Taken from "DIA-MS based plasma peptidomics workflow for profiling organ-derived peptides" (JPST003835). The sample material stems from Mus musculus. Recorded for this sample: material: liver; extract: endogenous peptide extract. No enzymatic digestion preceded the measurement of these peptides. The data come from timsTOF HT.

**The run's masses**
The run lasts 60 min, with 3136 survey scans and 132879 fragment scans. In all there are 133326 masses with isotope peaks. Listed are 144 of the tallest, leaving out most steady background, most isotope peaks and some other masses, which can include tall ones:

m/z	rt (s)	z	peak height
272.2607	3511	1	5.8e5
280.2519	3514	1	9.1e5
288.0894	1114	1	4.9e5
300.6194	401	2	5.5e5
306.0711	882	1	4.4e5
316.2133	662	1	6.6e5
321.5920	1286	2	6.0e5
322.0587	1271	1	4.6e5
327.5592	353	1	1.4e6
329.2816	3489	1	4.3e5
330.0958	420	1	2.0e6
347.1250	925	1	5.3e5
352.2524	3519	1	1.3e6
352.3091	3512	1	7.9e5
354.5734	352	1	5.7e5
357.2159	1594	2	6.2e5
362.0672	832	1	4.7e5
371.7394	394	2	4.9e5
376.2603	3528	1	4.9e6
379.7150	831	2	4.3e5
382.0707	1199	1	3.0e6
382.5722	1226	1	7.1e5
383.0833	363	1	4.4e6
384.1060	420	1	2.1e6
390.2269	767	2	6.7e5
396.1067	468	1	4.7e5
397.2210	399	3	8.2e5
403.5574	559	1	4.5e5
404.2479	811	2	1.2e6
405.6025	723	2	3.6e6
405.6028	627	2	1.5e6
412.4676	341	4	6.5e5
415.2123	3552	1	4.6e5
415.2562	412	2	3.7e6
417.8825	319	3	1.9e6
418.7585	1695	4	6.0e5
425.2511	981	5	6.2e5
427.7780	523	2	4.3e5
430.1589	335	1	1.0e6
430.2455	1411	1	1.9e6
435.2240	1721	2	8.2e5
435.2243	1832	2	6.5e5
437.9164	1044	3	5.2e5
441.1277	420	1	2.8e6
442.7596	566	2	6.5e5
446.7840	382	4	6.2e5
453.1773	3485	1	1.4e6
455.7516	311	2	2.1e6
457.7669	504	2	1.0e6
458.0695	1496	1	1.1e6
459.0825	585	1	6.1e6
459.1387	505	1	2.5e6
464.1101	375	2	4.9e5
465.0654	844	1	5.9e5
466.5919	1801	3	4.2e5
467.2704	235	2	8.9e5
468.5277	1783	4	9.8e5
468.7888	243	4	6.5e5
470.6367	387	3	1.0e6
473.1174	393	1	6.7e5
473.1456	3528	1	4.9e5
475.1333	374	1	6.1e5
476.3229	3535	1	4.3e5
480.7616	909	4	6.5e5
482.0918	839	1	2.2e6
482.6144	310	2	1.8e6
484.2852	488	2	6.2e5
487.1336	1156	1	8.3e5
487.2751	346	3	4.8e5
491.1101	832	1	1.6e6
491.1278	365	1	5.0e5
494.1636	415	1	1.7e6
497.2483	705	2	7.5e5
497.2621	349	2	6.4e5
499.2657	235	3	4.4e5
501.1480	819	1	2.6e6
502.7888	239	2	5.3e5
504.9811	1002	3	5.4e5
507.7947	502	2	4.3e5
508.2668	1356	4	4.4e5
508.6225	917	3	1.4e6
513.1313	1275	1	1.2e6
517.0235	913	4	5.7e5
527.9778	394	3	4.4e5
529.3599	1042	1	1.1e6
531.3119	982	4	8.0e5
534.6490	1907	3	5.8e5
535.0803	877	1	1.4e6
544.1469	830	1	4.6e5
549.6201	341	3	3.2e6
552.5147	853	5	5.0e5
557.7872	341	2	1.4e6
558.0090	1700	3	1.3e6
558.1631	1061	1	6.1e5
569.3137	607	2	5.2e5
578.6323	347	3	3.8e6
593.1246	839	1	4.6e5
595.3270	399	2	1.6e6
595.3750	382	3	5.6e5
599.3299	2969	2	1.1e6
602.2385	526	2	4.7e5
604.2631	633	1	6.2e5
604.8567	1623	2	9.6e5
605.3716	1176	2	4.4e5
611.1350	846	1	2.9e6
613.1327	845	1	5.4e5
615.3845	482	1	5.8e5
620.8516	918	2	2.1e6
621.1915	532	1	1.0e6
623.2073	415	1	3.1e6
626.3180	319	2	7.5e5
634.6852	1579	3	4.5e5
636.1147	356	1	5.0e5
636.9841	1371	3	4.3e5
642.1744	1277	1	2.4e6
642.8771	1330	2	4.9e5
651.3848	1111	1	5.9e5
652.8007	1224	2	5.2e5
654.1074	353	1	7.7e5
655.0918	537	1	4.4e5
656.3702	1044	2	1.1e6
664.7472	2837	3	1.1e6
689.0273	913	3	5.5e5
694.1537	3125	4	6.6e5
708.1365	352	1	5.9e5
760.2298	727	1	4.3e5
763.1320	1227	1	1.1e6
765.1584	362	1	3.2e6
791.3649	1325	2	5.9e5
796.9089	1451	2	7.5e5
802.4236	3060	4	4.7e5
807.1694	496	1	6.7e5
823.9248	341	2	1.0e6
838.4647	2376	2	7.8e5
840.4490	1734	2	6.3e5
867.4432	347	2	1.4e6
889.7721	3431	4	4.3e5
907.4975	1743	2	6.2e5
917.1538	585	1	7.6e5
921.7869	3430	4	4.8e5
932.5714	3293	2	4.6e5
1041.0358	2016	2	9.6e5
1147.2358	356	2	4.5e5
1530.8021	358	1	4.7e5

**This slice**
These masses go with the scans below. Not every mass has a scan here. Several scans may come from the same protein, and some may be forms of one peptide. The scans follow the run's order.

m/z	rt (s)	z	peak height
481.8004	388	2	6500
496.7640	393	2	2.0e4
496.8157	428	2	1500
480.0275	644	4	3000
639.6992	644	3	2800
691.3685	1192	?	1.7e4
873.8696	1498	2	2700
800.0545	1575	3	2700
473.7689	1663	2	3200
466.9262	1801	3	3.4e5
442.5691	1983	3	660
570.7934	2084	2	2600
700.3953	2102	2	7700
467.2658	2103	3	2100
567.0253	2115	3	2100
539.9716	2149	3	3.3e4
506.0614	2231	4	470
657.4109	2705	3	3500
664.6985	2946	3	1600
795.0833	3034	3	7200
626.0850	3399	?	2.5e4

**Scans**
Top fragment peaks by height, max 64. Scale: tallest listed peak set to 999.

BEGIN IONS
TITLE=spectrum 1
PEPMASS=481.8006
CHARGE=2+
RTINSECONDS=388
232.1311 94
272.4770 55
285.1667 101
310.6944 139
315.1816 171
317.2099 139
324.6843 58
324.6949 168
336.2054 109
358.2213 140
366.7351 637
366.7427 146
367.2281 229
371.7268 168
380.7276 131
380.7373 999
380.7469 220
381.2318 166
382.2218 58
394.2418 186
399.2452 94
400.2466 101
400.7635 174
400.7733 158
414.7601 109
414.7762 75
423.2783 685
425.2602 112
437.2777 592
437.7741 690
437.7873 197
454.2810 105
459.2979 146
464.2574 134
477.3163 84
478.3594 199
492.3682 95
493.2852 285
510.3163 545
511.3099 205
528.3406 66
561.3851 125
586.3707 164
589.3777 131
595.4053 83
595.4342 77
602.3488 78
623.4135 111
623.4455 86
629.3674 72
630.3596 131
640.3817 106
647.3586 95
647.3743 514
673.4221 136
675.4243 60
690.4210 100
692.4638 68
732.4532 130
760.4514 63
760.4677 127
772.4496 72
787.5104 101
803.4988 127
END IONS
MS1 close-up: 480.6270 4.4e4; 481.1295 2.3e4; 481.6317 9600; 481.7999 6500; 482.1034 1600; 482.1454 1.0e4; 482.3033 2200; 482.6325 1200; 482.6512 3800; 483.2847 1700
Peaks accounted for:
| m/z | ion |
|---|---|
| 285.1667 | b2 |
| 315.1816 | b5-18^2+ |
| 371.7268 | b6-18^2+ |
| 380.7373 | b6^2+ |
| 382.2218 | b3 |
| 437.2777 | b7^2+ |
| 493.2852 | b4-17 |
| 510.3163 | b4 |
| 629.3674 | b5-18 |
| 630.3596 | b5-17 |
| 647.3743 | b5 |
| 760.4514 | b6 |
Likeliest peptide: RQPKHLLA [98%]
Protein: Eukaryotic translation initiation factor 2 subunit 2 (Eif2s2, Q99L45)

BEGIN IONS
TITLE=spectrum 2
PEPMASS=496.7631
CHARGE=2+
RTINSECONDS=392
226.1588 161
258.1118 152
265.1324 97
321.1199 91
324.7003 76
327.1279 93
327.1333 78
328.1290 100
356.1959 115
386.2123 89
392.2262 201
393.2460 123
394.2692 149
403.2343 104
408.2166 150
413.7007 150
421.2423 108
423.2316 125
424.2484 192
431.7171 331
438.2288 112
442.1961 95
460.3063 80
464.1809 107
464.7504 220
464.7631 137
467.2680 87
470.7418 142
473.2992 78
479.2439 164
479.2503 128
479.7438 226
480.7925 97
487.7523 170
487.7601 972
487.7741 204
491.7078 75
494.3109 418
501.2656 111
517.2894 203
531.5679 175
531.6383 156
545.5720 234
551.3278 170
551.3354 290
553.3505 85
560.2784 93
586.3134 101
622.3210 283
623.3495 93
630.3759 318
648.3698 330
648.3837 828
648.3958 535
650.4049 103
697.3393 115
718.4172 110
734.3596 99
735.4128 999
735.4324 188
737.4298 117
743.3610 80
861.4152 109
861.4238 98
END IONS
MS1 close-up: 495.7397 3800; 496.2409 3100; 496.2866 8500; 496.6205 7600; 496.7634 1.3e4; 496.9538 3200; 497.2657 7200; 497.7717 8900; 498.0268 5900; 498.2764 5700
Peaks accounted for:
| m/z | ion |
|---|---|
| 258.1118 | b2 |
| 324.7003 | y6^2+ |
| 327.1279 | b3-18 |
| 423.2316 | y8-18^2+ |
| 442.1961 | b4 |
| 487.7601 | p-18^2+ |
| 494.3109 | y4 |
| 517.2894 | internal PGPKH |
| 551.3278 | y5 |
| 648.3837 | y6 |
| 735.4128 | y7 |
| 861.4238 | b8 |
Likeliest peptide: EQSPGPKHL [99%]
Protein: Growth hormone-inducible transmembrane protein (Ghitm, Q91VC9)

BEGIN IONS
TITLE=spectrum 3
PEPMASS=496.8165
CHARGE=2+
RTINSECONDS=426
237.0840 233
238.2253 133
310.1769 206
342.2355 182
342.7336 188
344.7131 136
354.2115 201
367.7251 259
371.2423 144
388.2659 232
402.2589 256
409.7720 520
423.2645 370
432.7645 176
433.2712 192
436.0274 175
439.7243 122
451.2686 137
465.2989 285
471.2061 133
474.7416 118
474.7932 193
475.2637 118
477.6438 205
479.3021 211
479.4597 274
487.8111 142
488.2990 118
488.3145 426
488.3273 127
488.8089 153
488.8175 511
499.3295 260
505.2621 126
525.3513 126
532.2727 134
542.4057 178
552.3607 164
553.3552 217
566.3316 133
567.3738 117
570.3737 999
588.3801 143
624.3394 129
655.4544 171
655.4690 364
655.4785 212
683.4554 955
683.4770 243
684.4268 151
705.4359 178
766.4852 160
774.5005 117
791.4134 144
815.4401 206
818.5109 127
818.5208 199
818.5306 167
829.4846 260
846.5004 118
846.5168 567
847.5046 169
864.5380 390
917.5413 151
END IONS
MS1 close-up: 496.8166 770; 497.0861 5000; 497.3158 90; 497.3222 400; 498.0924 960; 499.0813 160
Peaks accounted for:
| m/z | ion |
|---|---|
| 310.1769 | y2 |
| 342.2355 | b6^2+ |
| 354.2115 | b3-17 |
| 371.2423 | b3 |
| 423.2645 | y3 |
| 487.8111 | p-18^2+ |
| 488.2990 | p-17^2+ |
| 499.3295 | b4 |
| 552.3607 | b5-18 |
| 553.3552 | b5-17 |
| 570.3737 | b5 |
| 683.4554 | b6 |
| 818.5109 | y7-18 |
| 818.5306 | a7 |
| 829.4846 | b7-17 |
| 846.5168 | b7 |
Likeliest peptide: RTLKALYK [95%]
Protein: Phenylalanine-4-hydroxylase (Pah, P16331)

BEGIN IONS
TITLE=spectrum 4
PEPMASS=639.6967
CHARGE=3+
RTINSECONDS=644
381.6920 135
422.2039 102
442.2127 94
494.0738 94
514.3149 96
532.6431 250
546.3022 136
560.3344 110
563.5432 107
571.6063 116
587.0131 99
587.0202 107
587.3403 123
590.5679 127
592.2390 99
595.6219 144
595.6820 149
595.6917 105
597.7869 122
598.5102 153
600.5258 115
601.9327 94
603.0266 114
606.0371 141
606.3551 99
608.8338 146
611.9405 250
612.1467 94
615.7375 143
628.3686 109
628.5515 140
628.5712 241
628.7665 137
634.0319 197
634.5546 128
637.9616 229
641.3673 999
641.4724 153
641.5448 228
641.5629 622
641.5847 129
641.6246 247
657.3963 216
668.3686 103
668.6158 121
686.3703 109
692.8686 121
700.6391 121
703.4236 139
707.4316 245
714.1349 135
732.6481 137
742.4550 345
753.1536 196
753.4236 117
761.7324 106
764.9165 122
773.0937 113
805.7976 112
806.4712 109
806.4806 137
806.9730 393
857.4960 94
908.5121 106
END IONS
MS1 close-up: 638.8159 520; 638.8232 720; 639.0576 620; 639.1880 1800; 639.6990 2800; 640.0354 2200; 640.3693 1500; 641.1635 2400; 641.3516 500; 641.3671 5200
Peaks accounted for:
| m/z | ion |
|---|---|
| 514.3149 | y9^2+ |
| 587.0131 | y16^3+ |
| 634.0319 | p-17^3+ |
| 657.3963 | y12^2+ |
| 742.4550 | y14^2+ |
| 806.4712 | y15^2+ |
| 857.4960 | b16^2+ |
| 908.5121 | y17^2+ |
Likeliest peptide: TGFQAVTGKRAQLRAKAN [90%]
Protein: Eukaryotic translation initiation factor 2 subunit 2 (Eif2s2, Q99L45)

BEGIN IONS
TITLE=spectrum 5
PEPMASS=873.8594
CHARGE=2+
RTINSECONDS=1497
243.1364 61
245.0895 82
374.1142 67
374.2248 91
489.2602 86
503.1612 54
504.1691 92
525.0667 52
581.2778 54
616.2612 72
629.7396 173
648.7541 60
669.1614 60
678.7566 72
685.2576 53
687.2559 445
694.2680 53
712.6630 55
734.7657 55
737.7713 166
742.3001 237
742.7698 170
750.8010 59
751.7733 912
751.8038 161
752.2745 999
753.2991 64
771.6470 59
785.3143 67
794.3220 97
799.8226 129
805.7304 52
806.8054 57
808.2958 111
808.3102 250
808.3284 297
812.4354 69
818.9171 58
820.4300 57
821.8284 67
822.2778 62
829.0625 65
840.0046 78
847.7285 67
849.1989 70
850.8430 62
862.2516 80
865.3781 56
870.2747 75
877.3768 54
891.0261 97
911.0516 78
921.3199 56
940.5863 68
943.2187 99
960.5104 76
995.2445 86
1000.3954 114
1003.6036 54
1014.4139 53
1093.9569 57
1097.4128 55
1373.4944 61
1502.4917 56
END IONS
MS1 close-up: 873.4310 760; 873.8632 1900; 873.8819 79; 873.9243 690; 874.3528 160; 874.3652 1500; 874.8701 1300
Peaks accounted for:
| m/z | ion |
|---|---|
| 374.2248 | y3 |
| 489.2602 | y4 |
| 503.1612 | internal EDEE |
| 629.7396 | b10^2+ |
| 687.2559 | b11^2+ |
| 742.3001 | b6 |
| 742.7698 | b12-18^2+ |
| 751.7733 | b12^2+ |
| 752.2745 | b12^2+ isotope |
| 808.3102 | b13^2+ |
| 1000.3954 | b8 |
| 1373.4944 | b11 |
Likeliest peptide: DPREDEEEEEDELL [90%]
Protein: Putative GTP-binding protein 6 (Gtpbp6, Q3U6U5)

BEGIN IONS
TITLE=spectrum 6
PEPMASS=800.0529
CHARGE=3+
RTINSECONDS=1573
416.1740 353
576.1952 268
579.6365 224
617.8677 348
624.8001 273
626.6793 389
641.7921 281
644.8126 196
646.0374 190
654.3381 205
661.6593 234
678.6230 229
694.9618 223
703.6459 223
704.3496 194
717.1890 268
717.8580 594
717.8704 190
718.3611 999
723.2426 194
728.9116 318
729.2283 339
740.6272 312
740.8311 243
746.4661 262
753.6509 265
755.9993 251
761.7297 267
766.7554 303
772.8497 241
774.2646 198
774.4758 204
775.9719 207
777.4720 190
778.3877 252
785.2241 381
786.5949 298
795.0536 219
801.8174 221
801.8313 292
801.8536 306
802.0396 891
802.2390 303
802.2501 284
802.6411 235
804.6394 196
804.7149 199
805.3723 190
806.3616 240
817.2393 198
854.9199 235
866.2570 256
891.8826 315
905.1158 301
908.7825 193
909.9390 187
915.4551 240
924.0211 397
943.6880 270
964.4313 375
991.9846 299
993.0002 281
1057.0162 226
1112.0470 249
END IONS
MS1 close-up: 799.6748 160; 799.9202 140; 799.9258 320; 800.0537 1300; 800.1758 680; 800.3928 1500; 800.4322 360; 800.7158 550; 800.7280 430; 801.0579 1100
Peaks accounted for:
| m/z | ion |
|---|---|
| 416.1740 | b5 |
| 624.8001 | b12^2+ |
| 704.3496 | y18^3+ |
| 717.8580 | y11^2+ |
| 718.3611 | y11^2+ isotope |
| 805.3723 | b15^2+ |
| 909.9390 | y15-17^2+ |
| 964.4313 | b10 |
| 991.9846 | y16^2+ |
Likeliest peptide: ASEGAFKASDQREMTPERLFQ [60%]
Protein: Extracellular matrix protein 1 (Ecm1, Q61508), if the peptide is right

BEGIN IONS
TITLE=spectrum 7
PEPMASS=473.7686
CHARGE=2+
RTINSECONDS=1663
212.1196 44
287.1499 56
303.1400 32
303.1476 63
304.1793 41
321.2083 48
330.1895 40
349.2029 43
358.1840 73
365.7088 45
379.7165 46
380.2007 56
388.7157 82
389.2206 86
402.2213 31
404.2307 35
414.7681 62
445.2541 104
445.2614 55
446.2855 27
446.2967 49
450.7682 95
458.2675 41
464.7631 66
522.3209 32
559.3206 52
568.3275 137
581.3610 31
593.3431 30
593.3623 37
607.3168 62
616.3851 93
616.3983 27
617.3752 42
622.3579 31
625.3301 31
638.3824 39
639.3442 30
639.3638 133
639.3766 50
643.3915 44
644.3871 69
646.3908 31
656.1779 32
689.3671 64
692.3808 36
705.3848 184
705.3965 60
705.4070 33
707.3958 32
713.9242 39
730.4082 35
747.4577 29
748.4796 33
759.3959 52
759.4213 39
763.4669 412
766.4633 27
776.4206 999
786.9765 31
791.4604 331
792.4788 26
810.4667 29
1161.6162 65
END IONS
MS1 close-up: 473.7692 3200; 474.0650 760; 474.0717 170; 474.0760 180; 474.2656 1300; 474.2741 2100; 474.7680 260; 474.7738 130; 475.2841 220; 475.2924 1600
Peaks accounted for:
| m/z | ion |
|---|---|
| 303.1476 | y2 |
| 304.1793 | internal FR |
| 380.2007 | y6-17^2+ |
| 388.7157 | y6^2+ |
| 389.2206 | b4 |
| 402.2213 | y3 |
| 445.2541 | y7^2+ |
| 464.7631 | p-18^2+ |
| 616.3983 | a6 |
| 644.3871 | b6 |
| 705.3848 | y5 |
| 759.3959 | y6-17 |
| 763.4669 | a7 |
| 776.4206 | y6 |
| 791.4604 | b7 |
Likeliest peptide: GLAFRVFH [99%]
Protein: Phenylalanine-4-hydroxylase (Pah, P16331) (or a close relative)

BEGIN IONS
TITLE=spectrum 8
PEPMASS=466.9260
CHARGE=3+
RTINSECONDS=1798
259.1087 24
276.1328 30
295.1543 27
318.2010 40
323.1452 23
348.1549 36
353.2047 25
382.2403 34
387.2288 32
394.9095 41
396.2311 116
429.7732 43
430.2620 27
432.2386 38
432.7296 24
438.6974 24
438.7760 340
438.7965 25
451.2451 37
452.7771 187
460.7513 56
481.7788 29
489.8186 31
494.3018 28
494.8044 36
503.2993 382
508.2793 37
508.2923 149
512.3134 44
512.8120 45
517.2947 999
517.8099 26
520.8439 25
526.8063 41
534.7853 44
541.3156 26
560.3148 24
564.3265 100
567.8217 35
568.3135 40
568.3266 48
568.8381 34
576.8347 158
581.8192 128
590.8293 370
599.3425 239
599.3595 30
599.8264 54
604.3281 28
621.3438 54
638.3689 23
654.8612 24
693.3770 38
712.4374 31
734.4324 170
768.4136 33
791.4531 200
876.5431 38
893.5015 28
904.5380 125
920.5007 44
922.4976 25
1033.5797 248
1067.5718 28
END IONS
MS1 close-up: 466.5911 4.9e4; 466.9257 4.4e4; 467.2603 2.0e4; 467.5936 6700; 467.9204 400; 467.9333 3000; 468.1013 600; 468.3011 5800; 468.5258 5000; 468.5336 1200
Peaks accounted for:
| m/z | ion |
|---|---|
| 387.2288 | b8-18^2+ |
| 396.2311 | b8^2+ |
| 452.7771 | b9^2+ |
| 508.2923 | b10-18^2+ |
| 517.2947 | b10^2+ |
| 791.4531 | b8 |
| 876.5431 | a9 |
| 904.5380 | b9 |
| 1033.5797 | b10 |
Likeliest peptide: VHLGSPSLLEALY [80%]
Protein: 1,25-dihydroxyvitamin D(3) 24-hydroxylase, mitochondrial (Cyp24a1, Q64441), if the peptide is right

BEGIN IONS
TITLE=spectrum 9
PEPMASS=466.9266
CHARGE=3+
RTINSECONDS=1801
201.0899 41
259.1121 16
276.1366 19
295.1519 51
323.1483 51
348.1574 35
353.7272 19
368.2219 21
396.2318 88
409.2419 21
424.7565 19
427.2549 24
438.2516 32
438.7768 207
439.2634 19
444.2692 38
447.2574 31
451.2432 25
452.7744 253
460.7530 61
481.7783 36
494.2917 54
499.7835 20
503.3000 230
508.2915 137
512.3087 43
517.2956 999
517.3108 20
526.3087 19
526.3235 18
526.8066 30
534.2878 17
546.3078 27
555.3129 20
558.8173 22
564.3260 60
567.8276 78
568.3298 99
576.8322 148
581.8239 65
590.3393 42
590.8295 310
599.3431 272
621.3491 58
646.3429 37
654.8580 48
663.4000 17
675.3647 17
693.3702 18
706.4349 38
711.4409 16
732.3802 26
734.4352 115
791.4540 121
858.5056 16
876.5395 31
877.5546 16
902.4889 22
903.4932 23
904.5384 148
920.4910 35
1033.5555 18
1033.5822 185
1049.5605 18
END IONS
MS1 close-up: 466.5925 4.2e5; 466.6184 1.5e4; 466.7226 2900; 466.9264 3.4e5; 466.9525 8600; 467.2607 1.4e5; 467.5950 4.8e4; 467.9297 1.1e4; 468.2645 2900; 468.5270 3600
Peaks accounted for:
| m/z | ion |
|---|---|
| 396.2318 | b8^2+ |
| 452.7744 | b9^2+ |
| 508.2915 | b10-18^2+ |
| 517.2956 | b10^2+ |
| 791.4540 | b8 |
| 876.5395 | a9 |
| 904.5384 | b9 |
| 1033.5822 | b10 |
| 1049.5605 | y10 |
Likeliest peptide: VHLGSPSLLEALY [90%]
Protein: 1,25-dihydroxyvitamin D(3) 24-hydroxylase, mitochondrial (Cyp24a1, Q64441)

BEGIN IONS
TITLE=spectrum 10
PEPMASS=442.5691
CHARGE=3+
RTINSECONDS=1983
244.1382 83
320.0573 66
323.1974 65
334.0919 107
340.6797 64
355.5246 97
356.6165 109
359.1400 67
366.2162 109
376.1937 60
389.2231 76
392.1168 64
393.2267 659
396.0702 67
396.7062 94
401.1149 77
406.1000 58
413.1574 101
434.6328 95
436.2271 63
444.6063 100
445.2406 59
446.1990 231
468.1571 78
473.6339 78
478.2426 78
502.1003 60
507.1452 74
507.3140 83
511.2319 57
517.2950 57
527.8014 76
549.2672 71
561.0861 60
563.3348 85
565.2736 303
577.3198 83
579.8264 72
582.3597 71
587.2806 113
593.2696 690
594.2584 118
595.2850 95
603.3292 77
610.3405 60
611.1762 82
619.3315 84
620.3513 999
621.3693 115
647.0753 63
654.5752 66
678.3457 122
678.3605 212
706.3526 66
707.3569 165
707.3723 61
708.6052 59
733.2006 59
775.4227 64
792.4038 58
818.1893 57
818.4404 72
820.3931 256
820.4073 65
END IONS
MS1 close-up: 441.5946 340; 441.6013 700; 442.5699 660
Peaks accounted for:
| m/z | ion |
|---|---|
| 376.1937 | y3-17 |
| 393.2267 | y3 |
| 446.1990 | b4 |
| 563.3348 | y5 |
| 565.2736 | a5 |
| 593.2696 | b5 |
| 603.3292 | y6-17 |
| 620.3513 | y6 |
| 678.3605 | a6 |
| 706.3526 | b6 |
| 792.4038 | a8 |
| 820.3931 | b8 |
Likeliest peptide: SSRDFLGGLAFR [99%]
Protein: Phenylalanine-4-hydroxylase (Pah, P16331)

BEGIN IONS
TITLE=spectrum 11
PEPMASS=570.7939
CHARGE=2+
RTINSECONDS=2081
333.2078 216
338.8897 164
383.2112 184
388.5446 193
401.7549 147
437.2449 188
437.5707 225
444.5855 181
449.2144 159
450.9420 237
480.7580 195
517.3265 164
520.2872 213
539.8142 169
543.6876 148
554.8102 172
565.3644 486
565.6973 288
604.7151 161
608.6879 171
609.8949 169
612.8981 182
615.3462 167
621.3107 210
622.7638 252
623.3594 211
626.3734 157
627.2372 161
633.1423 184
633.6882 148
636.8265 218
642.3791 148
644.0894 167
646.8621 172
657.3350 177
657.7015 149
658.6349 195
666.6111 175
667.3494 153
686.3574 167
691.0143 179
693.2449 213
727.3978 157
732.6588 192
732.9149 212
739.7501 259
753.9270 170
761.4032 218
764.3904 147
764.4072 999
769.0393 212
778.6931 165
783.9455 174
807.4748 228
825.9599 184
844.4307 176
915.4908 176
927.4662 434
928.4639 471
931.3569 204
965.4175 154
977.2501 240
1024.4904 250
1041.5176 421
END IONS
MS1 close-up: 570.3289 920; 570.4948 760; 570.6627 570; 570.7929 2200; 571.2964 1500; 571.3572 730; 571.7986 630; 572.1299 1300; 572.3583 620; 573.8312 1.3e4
Peaks accounted for:
| m/z | ion |
|---|---|
| 520.2872 | y4 |
| 621.3107 | b5 |
| 667.3494 | y5 |
| 764.4072 | y6 |
| 927.4662 | y7 |
| 928.4639 | y7 isotope |
| 1024.4904 | y8-17 |
| 1041.5176 | y8 |
Likeliest peptide: VNYPFLEKM [99%]
Protein: Inter alpha-trypsin inhibitor, heavy chain 4 (Itih4, A6X935)

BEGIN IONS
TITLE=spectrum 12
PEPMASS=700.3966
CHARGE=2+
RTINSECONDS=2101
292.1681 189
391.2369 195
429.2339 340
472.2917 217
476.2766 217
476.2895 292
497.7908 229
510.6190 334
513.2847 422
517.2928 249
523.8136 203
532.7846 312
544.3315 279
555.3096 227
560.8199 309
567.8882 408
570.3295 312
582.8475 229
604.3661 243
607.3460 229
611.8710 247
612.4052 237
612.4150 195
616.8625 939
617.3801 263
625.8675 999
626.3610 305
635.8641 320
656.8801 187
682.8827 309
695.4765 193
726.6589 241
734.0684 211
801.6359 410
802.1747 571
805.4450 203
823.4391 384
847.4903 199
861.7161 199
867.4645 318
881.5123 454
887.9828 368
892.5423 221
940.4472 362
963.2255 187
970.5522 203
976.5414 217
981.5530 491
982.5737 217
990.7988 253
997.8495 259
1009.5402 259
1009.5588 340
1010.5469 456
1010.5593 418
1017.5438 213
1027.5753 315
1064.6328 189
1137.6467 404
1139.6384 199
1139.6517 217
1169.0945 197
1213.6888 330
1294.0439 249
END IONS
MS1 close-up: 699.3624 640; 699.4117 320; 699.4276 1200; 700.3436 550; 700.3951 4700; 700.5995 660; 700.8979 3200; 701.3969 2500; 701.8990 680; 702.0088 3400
Peaks accounted for:
| m/z | ion |
|---|---|
| 391.2369 | y3 |
| 560.8199 | b10-17^2+ |
| 607.3460 | y10^2+ |
| 616.8625 | b11-18^2+ |
| 625.8675 | b11^2+ |
| 656.8801 | y11^2+ |
| 970.5522 | y7 |
| 981.5530 | a9 |
| 1009.5402 | b9 |
| 1137.6467 | b10 |
| 1213.6888 | y10 |
Likeliest peptide: SVATARIFYKLM [99%]
Protein: Epoxide hydrolase 1 (Ephx1, Q9D379)

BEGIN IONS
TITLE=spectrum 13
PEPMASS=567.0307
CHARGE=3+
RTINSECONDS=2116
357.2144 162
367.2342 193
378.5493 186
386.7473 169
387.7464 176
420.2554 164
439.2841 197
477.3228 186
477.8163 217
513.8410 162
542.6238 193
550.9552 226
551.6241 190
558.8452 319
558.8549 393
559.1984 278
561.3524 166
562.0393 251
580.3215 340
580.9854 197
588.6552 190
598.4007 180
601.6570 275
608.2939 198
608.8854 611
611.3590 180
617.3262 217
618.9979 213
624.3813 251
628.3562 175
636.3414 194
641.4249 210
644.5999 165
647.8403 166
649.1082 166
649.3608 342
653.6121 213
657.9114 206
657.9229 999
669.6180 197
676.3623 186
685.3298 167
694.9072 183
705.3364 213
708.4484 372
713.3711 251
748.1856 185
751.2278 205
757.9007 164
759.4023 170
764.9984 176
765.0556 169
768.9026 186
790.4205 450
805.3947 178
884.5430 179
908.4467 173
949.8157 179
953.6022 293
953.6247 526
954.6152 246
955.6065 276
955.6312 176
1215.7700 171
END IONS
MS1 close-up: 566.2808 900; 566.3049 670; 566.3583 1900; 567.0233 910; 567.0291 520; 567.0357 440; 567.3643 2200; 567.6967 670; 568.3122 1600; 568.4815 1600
Peaks accounted for:
| m/z | ion |
|---|---|
| 367.2342 | b4-18 |
| 477.3228 | y8^2+ |
| 558.8452 | y9^2+ |
| 561.3524 | p-17^3+ |
| 598.4007 | y5-17 |
| 657.9114 | y11^2+ |
| 708.4484 | y12^2+ |
| 953.6247 | y8 |
| 1215.7700 | y10 |
Likeliest peptide: GLLTVVYPQLKLKAR [90%]
Protein: Peroxisomal membrane protein 11A (Pex11a, Q9Z211)

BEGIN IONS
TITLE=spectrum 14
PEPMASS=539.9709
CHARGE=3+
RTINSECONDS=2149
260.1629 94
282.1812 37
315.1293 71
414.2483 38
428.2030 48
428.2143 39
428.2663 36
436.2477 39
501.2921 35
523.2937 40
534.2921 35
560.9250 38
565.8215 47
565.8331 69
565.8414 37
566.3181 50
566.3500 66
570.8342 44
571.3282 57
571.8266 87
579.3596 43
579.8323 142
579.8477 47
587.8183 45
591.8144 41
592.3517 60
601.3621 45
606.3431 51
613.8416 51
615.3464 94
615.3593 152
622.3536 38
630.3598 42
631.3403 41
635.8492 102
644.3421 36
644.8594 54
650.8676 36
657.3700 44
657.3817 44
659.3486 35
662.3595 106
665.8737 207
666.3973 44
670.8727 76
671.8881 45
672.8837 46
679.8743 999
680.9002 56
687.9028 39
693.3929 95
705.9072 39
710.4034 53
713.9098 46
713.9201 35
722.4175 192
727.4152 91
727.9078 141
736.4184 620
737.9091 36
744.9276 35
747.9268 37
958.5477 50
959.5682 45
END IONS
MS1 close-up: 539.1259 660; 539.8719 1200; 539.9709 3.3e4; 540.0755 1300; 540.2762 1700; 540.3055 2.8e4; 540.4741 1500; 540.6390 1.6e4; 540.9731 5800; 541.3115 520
Peaks accounted for:
| m/z | ion |
|---|---|
| 260.1629 | y2 |
| 315.1293 | b3 |
| 428.2143 | b4 |
| 523.2937 | b9^2+ |
| 534.2921 | p-17^3+ |
| 570.8342 | b10-18^2+ |
| 571.3282 | b10-17^2+ |
| 579.8323 | b10^2+ |
| 606.3431 | b11-18^2+ |
| 615.3593 | b11^2+ |
| 670.8727 | b12-18^2+ |
| 679.8743 | b12^2+ |
| 727.4152 | b13-18^2+ |
| 727.9078 | b13-17^2+ |
| 736.4184 | b13^2+ |
| 958.5477 | b8 |
Likeliest peptide: AQDIRKFVSLAELQ [99%]
Protein: Epoxide hydrolase 1 (Ephx1, Q9D379)

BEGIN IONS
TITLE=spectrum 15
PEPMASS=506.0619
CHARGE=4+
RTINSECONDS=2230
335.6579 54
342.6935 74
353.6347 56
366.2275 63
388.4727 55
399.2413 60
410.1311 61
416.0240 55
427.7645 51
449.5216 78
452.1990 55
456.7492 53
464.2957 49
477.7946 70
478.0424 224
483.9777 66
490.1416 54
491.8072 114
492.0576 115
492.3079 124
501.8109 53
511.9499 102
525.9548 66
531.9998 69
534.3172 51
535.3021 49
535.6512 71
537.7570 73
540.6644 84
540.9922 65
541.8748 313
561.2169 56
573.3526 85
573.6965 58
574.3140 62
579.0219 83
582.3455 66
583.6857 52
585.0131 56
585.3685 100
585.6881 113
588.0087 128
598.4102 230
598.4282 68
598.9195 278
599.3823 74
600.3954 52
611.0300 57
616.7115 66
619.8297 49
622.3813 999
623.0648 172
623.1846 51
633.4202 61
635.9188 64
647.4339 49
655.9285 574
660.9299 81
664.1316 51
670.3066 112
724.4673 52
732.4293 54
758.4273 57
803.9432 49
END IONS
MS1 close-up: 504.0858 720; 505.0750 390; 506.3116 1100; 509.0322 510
Peaks accounted for:
| m/z | ion |
|---|---|
| 491.8072 | y17^4+ |
| 492.0576 | y17^4+ isotope |
| 492.3079 | y17^4+ 2nd isotope |
| 501.8109 | p-17^4+ |
| 541.8748 | y9^2+ |
| 573.3526 | y15^3+ |
| 574.3140 | b6 |
| 598.4102 | y10^2+ |
| 622.3813 | y16^3+ |
| 655.9285 | y11^2+ |
| 724.4673 | y12^2+ |
Likeliest peptide: GVFRGGHDILVRSRLLLL [90%]
Protein: Coatomer subunit gamma-1 (Copg1, Q9QZE5)

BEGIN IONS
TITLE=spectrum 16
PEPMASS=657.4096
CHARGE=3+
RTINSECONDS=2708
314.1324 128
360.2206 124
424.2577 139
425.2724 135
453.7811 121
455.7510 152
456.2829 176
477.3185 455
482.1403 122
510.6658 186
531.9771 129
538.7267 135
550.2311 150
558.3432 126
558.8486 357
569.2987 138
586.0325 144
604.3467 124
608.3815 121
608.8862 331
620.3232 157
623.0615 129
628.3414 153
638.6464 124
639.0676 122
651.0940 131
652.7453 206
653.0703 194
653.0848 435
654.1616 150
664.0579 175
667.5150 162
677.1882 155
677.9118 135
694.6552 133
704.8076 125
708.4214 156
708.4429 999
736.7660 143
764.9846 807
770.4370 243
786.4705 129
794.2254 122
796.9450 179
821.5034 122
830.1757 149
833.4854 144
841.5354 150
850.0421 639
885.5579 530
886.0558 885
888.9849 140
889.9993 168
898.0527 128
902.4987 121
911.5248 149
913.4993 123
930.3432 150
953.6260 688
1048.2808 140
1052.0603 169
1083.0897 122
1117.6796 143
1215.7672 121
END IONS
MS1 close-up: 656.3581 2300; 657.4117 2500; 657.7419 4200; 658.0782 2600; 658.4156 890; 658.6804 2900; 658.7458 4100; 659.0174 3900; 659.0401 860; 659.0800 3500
Against scan 13, the neutral mass is about 271.14 Da heavier. Shared peaks include that scan's y8, y8^2+, y9^2+, y10 and y12^2+.
Peaks accounted for:
| m/z | ion |
|---|---|
| 424.2577 | b5-18 |
| 477.3185 | y8^2+ |
| 558.8486 | y9^2+ |
| 608.3815 | y10^2+ |
| 708.4429 | y12^2+ |
| 764.9846 | y13^2+ |
| 841.5354 | y15-17^2+ |
| 850.0421 | y15^2+ |
| 885.5579 | y16^2+ |
| 886.0558 | y16^2+ isotope |
| 953.6260 | y8 |
| 1215.7672 | y10 |
Likeliest peptide: SLAGLLTVVYPQLKLKAR [90%]
Protein: Peroxisomal membrane protein 11A (Pex11a, Q9Z211)

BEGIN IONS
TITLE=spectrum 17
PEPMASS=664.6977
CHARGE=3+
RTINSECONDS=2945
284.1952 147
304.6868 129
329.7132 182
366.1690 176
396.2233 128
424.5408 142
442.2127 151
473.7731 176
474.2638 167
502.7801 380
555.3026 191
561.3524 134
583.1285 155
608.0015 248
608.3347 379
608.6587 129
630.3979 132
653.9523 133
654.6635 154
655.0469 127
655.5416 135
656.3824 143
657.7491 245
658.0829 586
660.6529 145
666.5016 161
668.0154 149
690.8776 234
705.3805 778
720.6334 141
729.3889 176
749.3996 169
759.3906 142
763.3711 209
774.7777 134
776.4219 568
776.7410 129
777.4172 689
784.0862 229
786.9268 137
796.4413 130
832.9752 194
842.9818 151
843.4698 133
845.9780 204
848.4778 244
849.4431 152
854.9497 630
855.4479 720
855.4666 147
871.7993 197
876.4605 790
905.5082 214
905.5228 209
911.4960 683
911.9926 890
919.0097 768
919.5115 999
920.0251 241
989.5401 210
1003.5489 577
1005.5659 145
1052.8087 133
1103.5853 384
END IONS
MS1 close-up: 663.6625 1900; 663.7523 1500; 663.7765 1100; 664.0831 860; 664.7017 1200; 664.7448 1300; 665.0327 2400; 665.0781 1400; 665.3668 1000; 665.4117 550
Against scan 7, this peptide measures about 1045.55 Da heavier. The peaks in common include scan 7's y5 and y6. Moved by the same mass, divided by the ion's charge: that scan's y6^2+ to 911.4960 (y16^2+ here).
Peaks accounted for:
| m/z | ion |
|---|---|
| 284.1952 | b3 |
| 473.7731 | y8^2+ |
| 608.0015 | y16^3+ |
| 608.3347 | y16^3+ isotope |
| 705.3805 | y5 |
| 729.3889 | b7 |
| 759.3906 | y6-17 |
| 776.4219 | y6 |
| 786.9268 | b15-18^2+ |
| 854.9497 | y15^2+ |
| 855.4479 | y15^2+ isotope |
| 876.4605 | b8 |
| 911.4960 | y16^2+ |
| 911.9926 | y16^2+ isotope |
| 919.0097 | b17^2+ |
| 919.5115 | b17^2+ isotope |
| 989.5401 | b9 |
| 1003.5489 | y9 |
| 1103.5853 | b11 |
Likeliest peptide: GLLSSRDFLGGLAFRVFH [99%]
Protein: Phenylalanine-4-hydroxylase (Pah, P16331)

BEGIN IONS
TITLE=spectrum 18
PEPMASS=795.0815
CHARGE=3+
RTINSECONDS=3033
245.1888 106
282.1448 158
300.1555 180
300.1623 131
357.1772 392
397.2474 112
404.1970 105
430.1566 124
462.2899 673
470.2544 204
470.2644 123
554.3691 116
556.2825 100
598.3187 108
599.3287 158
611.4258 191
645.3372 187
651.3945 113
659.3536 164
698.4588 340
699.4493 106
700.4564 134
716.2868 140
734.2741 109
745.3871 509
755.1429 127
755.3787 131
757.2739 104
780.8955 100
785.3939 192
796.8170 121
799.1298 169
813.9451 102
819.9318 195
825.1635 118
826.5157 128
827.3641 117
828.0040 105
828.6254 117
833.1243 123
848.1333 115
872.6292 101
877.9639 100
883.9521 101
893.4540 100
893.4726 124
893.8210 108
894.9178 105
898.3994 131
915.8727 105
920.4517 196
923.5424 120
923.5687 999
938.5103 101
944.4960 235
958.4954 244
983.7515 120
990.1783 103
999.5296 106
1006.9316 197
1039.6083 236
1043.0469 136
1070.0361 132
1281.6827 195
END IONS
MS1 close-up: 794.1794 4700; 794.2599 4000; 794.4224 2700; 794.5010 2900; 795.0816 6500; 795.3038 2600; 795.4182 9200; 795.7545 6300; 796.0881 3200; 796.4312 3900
Peaks accounted for:
| m/z | ion |
|---|---|
| 245.1888 | y2 |
| 282.1448 | b3-18 |
| 300.1555 | b3 |
| 357.1772 | b4 |
| 404.1970 | internal QFQ |
| 462.2899 | y8^2+ |
| 470.2644 | b5 |
| 598.3187 | b6 |
| 611.4258 | y5 |
| 698.4588 | y6 |
| 745.3871 | b7 |
| 819.9318 | y16^2+ |
| 826.5157 | y7 |
| 893.4540 | y17^2+ |
| 923.5687 | y8 |
| 944.4960 | b9 |
| 1070.0361 | b21^2+ |
| 1281.6827 | y12 |
Likeliest peptide: [Acetyl]-ASVGLQFQASAGDADPQSRPLLL [99%]
Protein: Probable aminopeptidase NPEPL1 (Npepl1, Q6NSR8)

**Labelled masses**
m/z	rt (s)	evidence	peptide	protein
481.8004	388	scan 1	RQPKHLLA	Eif2s2
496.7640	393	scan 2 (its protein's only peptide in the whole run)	EQSPGPKHL	Ghitm (rests on one peptide)
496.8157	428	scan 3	RTLKALYK	Pah
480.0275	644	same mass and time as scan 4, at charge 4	TGFQAVTGKRAQLRAKAN	Eif2s2
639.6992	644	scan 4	TGFQAVTGKRAQLRAKAN	Eif2s2
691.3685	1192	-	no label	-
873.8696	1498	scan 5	DPREDEEEEEDELL	Gtpbp6
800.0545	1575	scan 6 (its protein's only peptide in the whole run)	ASEGAFKASDQREMTPERLFQ (uncertain)	Ecm1, if the peptide is right (rests on one peptide)
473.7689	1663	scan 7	GLAFRVFH	Pah (or a close relative)
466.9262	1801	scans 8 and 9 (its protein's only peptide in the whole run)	VHLGSPSLLEALY	Cyp24a1 (rests on one peptide)
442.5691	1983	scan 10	SSRDFLGGLAFR	Pah
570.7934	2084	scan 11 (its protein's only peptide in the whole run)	VNYPFLEKM	Itih4 (rests on one peptide)
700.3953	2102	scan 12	SVATARIFYKLM	Ephx1
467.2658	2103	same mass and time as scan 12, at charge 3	SVATARIFYKLM	Ephx1
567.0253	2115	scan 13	GLLTVVYPQLKLKAR	Pex11a
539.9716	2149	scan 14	AQDIRKFVSLAELQ	Ephx1
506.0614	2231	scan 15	GVFRGGHDILVRSRLLLL	Copg1
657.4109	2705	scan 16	SLAGLLTVVYPQLKLKAR	Pex11a
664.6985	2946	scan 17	GLLSSRDFLGGLAFRVFH	Pah
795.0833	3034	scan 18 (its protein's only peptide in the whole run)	[Acetyl]-ASVGLQFQASAGDADPQSRPLLL	Npepl1 (rests on one peptide)
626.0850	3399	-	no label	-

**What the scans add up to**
- Scans 1 and 4: 2 peptides of Eukaryotic translation initiation factor 2 subunit 2 (Eif2s2, Q99L45). These scans cover residues 229-236 and 314-331 of its 331 residues.
- Scans 3, 7, 10 and 17: 4 peptides of Phenylalanine-4-hydroxylase (Pah, P16331). These scans cover residues 192-199 and 247-264 of its 453 residues. 1 of the peptides could also come from a close relative.
- Scans 12 and 14: 2 peptides of Epoxide hydrolase 1 (Ephx1, Q9D379). These scans cover residues 201-212 and 442-455 of its 455 residues.
- Scans 13 and 16: 2 peptides of Peroxisomal membrane protein 11A (Pex11a, Q9Z211). These scans cover residues 229-246 of its 246 residues.